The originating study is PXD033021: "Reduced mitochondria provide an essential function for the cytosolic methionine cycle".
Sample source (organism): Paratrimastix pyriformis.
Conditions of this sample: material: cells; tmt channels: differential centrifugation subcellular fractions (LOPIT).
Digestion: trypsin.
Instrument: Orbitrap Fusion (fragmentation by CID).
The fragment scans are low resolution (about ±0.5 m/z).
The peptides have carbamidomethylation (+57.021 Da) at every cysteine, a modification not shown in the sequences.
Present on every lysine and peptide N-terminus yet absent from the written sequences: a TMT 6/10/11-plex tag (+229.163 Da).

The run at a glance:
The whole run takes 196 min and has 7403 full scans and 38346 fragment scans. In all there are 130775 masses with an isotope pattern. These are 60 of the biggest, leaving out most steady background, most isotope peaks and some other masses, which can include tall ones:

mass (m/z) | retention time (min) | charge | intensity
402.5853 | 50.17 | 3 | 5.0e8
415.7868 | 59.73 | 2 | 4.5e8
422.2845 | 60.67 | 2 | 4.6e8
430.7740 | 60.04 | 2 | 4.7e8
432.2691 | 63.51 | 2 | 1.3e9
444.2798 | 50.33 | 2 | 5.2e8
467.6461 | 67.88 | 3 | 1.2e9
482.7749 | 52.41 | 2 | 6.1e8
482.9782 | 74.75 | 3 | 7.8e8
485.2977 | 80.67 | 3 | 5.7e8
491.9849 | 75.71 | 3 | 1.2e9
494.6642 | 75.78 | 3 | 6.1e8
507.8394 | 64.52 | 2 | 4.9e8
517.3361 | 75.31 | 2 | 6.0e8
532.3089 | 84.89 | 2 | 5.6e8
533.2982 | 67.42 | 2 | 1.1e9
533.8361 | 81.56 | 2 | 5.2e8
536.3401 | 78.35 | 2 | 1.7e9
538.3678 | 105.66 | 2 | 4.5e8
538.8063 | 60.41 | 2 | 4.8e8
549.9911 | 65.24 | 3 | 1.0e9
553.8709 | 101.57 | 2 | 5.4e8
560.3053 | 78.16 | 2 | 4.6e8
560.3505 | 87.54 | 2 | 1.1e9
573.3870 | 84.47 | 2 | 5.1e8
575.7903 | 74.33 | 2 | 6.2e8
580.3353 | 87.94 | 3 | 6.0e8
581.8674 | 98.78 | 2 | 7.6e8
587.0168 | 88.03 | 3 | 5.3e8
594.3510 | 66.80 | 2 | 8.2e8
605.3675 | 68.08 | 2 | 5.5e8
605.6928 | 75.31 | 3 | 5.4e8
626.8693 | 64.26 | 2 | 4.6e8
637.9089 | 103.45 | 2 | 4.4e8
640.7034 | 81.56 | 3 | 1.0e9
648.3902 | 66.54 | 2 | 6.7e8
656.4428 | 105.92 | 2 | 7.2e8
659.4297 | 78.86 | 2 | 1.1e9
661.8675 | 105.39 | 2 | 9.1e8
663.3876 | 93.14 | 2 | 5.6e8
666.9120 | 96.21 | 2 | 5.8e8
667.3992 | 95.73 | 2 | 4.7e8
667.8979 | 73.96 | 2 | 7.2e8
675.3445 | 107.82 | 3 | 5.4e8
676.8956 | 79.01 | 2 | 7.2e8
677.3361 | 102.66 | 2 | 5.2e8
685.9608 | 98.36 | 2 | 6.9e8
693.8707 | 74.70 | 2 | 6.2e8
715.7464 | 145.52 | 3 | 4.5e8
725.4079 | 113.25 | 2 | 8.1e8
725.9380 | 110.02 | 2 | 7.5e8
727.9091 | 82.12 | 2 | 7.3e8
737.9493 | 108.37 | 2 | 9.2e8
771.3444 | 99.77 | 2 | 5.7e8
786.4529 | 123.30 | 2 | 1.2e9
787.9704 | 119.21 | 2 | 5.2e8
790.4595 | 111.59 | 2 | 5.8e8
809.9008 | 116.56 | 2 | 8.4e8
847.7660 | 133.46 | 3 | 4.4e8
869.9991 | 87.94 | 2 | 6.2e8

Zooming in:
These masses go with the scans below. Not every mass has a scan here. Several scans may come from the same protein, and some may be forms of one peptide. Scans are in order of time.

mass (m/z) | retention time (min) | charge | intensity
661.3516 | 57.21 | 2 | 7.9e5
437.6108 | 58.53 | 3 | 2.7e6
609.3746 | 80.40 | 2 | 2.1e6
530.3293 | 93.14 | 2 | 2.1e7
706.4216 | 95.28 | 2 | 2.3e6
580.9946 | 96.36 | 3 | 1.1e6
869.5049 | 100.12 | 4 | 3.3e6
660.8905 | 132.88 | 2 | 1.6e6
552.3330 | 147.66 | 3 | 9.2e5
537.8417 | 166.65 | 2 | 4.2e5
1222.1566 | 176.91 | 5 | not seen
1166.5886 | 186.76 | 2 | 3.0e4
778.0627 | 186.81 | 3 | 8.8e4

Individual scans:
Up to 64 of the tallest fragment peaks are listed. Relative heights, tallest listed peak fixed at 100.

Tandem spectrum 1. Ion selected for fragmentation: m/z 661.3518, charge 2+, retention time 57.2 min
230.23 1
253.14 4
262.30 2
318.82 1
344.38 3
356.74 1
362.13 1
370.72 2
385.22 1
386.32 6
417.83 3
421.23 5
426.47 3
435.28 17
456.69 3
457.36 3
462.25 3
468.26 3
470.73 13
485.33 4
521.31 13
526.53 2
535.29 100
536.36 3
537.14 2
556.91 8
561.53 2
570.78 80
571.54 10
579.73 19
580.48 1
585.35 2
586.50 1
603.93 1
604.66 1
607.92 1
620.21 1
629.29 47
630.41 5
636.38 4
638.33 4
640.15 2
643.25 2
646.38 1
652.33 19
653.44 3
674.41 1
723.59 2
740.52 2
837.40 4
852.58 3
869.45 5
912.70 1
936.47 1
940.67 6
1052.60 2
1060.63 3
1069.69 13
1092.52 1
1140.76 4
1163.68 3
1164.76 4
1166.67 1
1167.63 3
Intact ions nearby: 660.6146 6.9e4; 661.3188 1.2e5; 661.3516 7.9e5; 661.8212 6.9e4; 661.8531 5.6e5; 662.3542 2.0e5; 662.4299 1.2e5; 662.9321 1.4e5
Peak labels: 253.14: y2; 386.32: b1; 435.28: b6(2+) or y4-H2O; 457.36: a2; 468.26: b2-NH3; 470.73: b7(2+); 485.33: b2; 535.29: b8(2+); 570.78: b9(2+); 636.38: b4-NH3; 652.33: parent-H2O(2+); 740.52: b5; 837.40: y8; 852.58: b6-NH3; 869.45: b6; 940.67: b7; 1069.69: b8; 1140.76: b9
Peptide: RVPASEAEAY
Est. probability: 0.99

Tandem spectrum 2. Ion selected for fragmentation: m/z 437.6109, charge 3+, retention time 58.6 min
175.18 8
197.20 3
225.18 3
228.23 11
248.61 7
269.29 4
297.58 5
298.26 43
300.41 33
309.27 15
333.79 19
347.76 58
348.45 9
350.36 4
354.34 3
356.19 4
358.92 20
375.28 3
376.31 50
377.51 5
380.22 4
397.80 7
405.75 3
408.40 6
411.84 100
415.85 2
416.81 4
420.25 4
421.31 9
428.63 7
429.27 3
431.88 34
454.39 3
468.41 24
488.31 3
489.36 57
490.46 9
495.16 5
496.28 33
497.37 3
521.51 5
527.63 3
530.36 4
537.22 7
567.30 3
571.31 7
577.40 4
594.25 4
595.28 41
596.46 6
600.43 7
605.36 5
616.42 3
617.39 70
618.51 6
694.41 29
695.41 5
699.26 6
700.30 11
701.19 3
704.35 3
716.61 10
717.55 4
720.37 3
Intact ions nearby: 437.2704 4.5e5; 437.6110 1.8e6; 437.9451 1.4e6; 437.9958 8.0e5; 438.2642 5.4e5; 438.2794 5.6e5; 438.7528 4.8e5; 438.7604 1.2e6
Peak labels: 298.26: b3(2+); 309.27: y3(2+); 347.76: b4(2+); 358.92: y4(2+); 376.31: y1; 377.51: y1 isotope; 411.84: b5(2+); 431.88: parent-H2O(3+); 489.36: y2; 490.46: y2 isotope; 496.28: b2; 497.37: b2 isotope; 567.30: a3; 595.28: b3; 596.46: b3 isotope; 600.43: y3-NH3; 617.39: y3; 618.51: y3 isotope; 694.41: b4; 695.41: b4 isotope; 716.61: y4; 717.55: y4 isotope
Peptide: EHVVQLK
Est. probability: 0.99

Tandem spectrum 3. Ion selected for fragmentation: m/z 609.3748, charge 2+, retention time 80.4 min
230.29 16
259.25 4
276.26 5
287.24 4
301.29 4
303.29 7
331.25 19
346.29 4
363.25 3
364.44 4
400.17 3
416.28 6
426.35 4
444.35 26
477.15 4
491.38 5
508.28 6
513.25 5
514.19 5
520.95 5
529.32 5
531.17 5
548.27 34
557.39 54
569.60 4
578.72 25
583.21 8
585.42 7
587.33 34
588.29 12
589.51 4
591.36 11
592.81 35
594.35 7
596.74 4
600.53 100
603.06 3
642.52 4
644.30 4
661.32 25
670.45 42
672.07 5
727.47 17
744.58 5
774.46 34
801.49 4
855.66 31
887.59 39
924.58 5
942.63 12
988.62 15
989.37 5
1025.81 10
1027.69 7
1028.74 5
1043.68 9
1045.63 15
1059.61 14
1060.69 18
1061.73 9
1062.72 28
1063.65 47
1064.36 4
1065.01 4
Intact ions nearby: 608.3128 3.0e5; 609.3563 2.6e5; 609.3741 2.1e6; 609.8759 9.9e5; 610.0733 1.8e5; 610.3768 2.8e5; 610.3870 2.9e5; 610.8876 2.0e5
Peak labels: 259.25: y2-NH3; 276.26: y2; 303.29: a1; 331.25: b1; 363.25: y3; 416.28: a2; 426.35: b2-H2O; 444.35: b2; 491.38: y4; 529.32: a3; 531.17: y5-NH3; 548.27: y5; 557.39: b3; 600.53: parent-H2O(2+); 642.52: a4; 644.30: y6-NH3; 661.32: y6; 670.45: b4; 727.47: b5; 774.46: y7; 855.66: b6; 887.59: y8; 924.58: b7-H2O; 942.63: b7; 1043.68: b8
Peptide: TLLLGQSTR
Est. probability: 0.99

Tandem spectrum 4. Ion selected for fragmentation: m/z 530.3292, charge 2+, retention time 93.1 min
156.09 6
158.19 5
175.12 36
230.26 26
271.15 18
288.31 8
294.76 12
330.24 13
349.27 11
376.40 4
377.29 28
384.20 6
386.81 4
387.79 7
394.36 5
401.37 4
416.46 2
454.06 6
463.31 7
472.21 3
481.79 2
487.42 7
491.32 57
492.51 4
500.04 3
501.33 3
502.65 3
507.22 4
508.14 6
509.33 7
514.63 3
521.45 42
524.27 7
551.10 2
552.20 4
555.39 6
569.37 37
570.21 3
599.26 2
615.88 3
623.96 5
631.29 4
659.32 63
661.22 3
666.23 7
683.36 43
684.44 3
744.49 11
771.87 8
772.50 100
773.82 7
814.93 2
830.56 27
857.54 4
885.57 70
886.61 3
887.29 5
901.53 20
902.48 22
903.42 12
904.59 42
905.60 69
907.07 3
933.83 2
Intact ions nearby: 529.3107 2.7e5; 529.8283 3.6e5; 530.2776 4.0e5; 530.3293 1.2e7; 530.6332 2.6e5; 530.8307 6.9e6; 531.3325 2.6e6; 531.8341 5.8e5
Peak labels: 158.19: y1-NH3; 175.12: y1; 271.15: y2-NH3; 288.31: y2; 349.27: a1; 377.29: b1; 401.37: y3; 463.31: a2; 491.32: b2; 492.51: b2 isotope; 521.45: parent-H2O(2+); 569.37: y5; 570.21: y5 isotope; 659.32: b4; 683.36: y6; 684.44: y6 isotope; 744.49: a5; 772.50: b5; 857.54: a6; 885.57: b6; 886.61: b6 isotope
Peptide: FNPAILR
Est. probability: 0.85
Also possible: FNPALLR [0.15]

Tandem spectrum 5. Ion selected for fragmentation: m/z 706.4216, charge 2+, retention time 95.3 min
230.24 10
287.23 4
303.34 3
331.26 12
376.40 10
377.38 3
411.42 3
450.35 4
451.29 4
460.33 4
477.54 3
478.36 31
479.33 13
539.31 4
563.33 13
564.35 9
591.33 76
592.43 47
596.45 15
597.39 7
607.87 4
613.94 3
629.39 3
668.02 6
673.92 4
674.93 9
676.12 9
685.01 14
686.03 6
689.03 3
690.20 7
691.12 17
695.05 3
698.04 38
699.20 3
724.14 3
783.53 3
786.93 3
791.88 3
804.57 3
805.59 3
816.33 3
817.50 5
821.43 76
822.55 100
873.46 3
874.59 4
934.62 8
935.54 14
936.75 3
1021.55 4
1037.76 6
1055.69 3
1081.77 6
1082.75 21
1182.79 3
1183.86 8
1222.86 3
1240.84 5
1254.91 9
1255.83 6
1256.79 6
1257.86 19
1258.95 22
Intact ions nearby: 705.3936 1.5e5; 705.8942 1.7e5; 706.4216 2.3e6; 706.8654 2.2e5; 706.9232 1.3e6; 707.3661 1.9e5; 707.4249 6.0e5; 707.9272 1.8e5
Peak labels: 303.34: a1; 331.26: b1; 376.40: y1; 377.38: y1 isotope; 411.42: y5(2+); 450.35: a2; 460.33: b2-H2O; 478.36: b2; 479.33: b2 isotope; 539.31: y2; 563.33: a3; 591.33: b3; 596.45: y3; 597.39: y3 isotope; 804.57: y5-NH3; 821.43: y5; 873.46: b6; 934.62: y6; 1081.77: y7
Peptide: TFLPQGYK
Est. probability: 0.99

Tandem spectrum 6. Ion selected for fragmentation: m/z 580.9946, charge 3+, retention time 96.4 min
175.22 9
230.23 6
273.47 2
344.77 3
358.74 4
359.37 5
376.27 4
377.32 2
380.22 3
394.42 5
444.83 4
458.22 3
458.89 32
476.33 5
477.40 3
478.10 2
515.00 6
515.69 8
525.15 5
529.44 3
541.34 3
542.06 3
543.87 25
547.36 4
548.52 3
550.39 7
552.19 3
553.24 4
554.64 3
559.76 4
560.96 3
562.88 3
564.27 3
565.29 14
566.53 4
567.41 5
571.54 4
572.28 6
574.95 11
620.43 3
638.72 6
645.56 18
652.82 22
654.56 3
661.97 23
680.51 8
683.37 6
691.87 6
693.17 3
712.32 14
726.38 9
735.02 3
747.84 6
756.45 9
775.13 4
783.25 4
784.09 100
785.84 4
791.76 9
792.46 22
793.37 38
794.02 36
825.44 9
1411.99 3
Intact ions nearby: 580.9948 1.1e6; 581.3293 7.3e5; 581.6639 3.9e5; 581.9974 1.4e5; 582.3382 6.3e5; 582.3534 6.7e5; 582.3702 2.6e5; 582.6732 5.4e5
Peak labels: 175.22: y1; 358.74: b2(2+); 394.42: b3(2+); 458.89: b4(2+); 543.87: b6(2+); 574.95: parent-H2O(3+); 652.82: b8(2+); 691.87: y10(2+); 712.32: y6; 726.38: b9(2+); 784.09: b10(2+); 825.44: y7
Peptide: EKAEIGAFFDR
Est. probability: 0.99

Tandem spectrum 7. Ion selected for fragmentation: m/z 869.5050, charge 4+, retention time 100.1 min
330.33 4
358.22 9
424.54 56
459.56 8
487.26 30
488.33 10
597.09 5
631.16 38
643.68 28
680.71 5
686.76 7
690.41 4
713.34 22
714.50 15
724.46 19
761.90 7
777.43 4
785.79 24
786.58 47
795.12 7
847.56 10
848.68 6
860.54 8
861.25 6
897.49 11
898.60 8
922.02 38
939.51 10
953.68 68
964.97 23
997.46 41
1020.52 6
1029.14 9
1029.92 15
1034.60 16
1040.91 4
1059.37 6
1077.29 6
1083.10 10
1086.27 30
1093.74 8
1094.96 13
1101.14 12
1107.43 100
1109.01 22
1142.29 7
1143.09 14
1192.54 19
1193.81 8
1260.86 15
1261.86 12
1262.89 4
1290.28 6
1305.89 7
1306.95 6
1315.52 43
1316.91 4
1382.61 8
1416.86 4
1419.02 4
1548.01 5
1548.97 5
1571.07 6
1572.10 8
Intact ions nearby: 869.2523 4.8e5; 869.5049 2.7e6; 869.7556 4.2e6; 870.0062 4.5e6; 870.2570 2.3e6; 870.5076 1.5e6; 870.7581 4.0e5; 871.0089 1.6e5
Peak labels: 330.33: a1; 358.22: b1; 424.54: y4(2+); 487.26: b2; 488.33: b2 isotope; 631.16: y9(2+); 643.68: y13(3+); 713.34: b4; 724.46: y15(3+); 761.90: y16(3+); 785.79: y12(2+); 795.12: y17(3+); 847.56: y4; 848.68: y4 isotope; 897.49: b6; 898.60: b6 isotope; 922.02: y21(3+); 964.97: y13(2+) or y22(3+); 1029.14: y14(2+); 1093.74: b8; 1142.29: y16(2+); 1192.54: b9; 1260.86: y9; 1261.86: y9 isotope; 1419.02: b11; 1548.01: b12; 1548.97: b12 isotope; 1571.07: y12
Peptide: QEPEPSPVVILEKPNVPGGSDGGKK
Est. probability: 0.99

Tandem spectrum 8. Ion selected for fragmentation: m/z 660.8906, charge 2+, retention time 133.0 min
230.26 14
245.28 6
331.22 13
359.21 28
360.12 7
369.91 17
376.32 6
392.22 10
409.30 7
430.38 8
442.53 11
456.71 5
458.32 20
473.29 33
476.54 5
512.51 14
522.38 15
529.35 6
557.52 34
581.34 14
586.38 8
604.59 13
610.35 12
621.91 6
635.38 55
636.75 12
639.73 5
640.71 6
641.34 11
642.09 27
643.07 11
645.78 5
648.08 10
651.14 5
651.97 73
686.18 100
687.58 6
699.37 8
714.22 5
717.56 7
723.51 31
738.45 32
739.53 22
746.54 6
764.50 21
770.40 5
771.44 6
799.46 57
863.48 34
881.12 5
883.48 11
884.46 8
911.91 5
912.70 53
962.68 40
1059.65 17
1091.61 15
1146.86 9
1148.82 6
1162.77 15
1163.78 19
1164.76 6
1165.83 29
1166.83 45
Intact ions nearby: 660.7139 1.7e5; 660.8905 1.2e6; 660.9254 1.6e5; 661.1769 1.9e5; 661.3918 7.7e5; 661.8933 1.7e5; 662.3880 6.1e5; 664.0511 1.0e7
Peak labels: 245.28: y2-NH3; 331.22: a1; 359.21: b1; 360.12: b1 isotope; 392.22: y3-NH3; 409.30: y3; 430.38: a2; 458.32: b2; 522.38: y4; 529.35: a3; 557.52: b3; 635.38: y5; 651.97: parent-H2O(2+); 746.54: y6-H2O; 764.50: y6; 771.44: a5; 799.46: b5; 863.48: y7; 912.70: b6; 962.68: y8; 1059.65: b7
Peptide: EVVELLFSR
Est. probability: 0.99

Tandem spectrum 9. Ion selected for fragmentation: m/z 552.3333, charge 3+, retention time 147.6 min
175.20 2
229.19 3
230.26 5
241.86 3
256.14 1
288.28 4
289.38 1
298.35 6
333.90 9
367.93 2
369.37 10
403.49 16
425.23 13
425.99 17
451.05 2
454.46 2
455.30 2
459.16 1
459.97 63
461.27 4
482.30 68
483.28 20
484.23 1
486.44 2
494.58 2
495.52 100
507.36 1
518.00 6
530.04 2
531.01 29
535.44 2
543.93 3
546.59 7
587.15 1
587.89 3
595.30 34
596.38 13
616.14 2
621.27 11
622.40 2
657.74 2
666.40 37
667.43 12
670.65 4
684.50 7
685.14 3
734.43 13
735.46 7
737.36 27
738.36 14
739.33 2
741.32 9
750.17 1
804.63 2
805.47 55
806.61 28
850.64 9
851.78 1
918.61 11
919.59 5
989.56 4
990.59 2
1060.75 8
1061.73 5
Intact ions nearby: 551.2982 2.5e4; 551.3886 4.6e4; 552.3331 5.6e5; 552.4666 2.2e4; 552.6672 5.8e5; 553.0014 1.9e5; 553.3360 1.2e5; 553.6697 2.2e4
Peak labels: 175.20: y1; 241.86: y4(2+); 288.28: y2; 298.35: y5(2+); 333.90: y6(2+); 369.37: y7(2+); 403.49: b5(2+); 425.23: y3; 425.99: y8(2+); 459.97: b6(2+); 461.27: y9(2+); 482.30: y4; 483.28: y4 isotope; 486.44: b7-H2O(2+); 495.52: b7(2+); 518.00: y10(2+); 531.01: b8(2+); 546.59: parent-H2O(3+); 595.30: y5; 596.38: y5 isotope; 616.14: b10(2+); 621.27: b3; 622.40: b3 isotope; 666.40: y6; 667.43: y6 isotope; 684.50: b11(2+); 734.43: b4; 735.46: b4 isotope; 737.36: y7; 738.36: y7 isotope; 741.32: b12(2+); 805.47: b5; 806.61: b5 isotope; 850.64: y8; 851.78: y8 isotope; 918.61: b6; 919.59: b6 isotope; 989.56: b7; 990.59: b7 isotope; 1060.75: b8; 1061.73: b8 isotope
Peptide: YLDLALAALGHLR
Est. probability: 0.99

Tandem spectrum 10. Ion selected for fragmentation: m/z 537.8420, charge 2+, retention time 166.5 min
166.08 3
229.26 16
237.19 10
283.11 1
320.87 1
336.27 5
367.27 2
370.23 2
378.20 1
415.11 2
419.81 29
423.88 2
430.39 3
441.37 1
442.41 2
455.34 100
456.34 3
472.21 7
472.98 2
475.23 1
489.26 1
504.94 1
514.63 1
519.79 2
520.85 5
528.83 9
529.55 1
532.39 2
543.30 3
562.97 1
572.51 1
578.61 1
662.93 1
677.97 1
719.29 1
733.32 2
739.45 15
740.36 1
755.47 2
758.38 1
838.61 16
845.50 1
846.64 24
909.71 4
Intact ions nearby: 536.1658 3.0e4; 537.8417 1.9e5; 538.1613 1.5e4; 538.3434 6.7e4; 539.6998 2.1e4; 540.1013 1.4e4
Peak labels: 166.08: y1; 237.19: y2; 336.27: y3; 430.39: b2; 528.83: parent-H2O(2+); 543.30: b3; 739.45: b5; 740.36: b5 isotope; 838.61: b6; 909.71: b7
Peptide: SLLPVVAF
Est. probability: 0.99

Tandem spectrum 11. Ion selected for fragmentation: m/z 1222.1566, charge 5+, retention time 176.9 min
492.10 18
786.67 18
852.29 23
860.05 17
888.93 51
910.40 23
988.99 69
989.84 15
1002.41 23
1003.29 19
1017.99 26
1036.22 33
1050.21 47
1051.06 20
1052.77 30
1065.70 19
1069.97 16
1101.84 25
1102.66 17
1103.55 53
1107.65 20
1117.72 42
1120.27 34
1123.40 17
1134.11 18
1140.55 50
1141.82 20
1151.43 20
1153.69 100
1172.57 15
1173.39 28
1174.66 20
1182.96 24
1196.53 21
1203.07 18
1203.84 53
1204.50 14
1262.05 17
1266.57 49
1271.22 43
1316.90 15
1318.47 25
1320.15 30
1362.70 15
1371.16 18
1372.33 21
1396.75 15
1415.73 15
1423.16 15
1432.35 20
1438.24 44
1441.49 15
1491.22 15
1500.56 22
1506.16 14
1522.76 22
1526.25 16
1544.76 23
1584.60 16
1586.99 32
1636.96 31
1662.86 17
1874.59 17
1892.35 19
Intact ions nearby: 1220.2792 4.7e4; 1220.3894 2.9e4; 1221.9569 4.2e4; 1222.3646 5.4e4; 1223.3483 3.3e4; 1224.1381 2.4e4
Peak labels: -
Peptide: unassigned

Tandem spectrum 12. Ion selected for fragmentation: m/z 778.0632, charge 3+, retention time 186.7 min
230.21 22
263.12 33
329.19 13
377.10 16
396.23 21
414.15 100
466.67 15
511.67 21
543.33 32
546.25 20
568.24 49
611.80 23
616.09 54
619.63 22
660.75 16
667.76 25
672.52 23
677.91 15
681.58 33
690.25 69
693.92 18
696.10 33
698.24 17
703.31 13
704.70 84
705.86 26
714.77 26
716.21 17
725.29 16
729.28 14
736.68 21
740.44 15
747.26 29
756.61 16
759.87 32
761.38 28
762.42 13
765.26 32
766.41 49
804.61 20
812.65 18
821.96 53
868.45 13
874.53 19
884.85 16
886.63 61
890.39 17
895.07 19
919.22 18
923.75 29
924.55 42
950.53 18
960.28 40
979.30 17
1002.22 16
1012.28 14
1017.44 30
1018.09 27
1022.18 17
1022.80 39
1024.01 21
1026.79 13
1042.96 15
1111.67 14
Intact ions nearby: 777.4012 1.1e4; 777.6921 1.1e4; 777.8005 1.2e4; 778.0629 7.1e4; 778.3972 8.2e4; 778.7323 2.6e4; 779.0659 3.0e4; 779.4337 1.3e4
Peak labels: 230.21: y2; 396.23: y4-H2O; 414.15: y4; 543.33: y5; 611.80: b9(2+); 690.25: y6; 696.10: b11-H2O(2+); 821.96: b13(2+); 886.63: b14-H2O(2+); 924.55: y8; 960.28: b15(2+); 1022.80: b7
Peptide: AWEPPLVISDAFSFEPSPN
Est. probability: 0.90

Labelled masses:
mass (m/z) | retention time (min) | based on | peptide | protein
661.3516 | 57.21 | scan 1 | RVPASEAEAY | Ras-related protein Rab-5C (A0ABQ8UWB4)
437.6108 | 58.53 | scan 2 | EHVVQLK | DExH-box ATP-dependent RNA helicase DExH11 (A0ABQ8UNQ2)
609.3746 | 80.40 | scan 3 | TLLLGQSTR | DExH-box ATP-dependent RNA helicase DExH11 (A0ABQ8UNQ2)
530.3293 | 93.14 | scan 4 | FNPAILR | 60S ribosomal protein L5 (A0ABQ8UHN3)
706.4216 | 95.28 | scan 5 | TFLPQGYK | DExH-box ATP-dependent RNA helicase DExH11 (A0ABQ8UNQ2)
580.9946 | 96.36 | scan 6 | EKAEIGAFFDR | DExH-box ATP-dependent RNA helicase DExH11 (A0ABQ8UNQ2)
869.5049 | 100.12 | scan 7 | QEPEPSPVVILEKPNVPGGSDGGKK | Ras-related protein Rab-5C (A0ABQ8UWB4)
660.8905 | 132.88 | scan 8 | EVVELLFSR | DExH-box ATP-dependent RNA helicase DExH11 (A0ABQ8UNQ2)
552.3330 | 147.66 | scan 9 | YLDLALAALGHLR | DExH-box ATP-dependent RNA helicase DExH11 (A0ABQ8UNQ2)
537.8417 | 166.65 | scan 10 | SLLPVVAF | DExH-box ATP-dependent RNA helicase DExH11 (A0ABQ8UNQ2)
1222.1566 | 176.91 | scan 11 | unlabelled | -
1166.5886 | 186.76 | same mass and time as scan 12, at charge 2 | AWEPPLVISDAFSFEPSPN | DExH-box ATP-dependent RNA helicase DExH11 (A0ABQ8UNQ2)
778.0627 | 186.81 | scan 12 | AWEPPLVISDAFSFEPSPN | DExH-box ATP-dependent RNA helicase DExH11 (A0ABQ8UNQ2)

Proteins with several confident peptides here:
- Scans 1 and 7: 2 peptides of Ras-related protein Rab-5C (PAPYR_1535, A0ABQ8UWB4). These scans cover residues 128-137 and 170-194 of its 196 residues.
- Scans 2, 3, 5, 6, 8, 9, 10 and 12: 8 peptides of DExH-box ATP-dependent RNA helicase DExH11 (PAPYR_3810, A0ABQ8UNQ2). These scans cover residues 49-67, 681-688, 719-726, 751-761, 792-800, 878-886, 962-974 and 1320-1326 of its 1512 residues.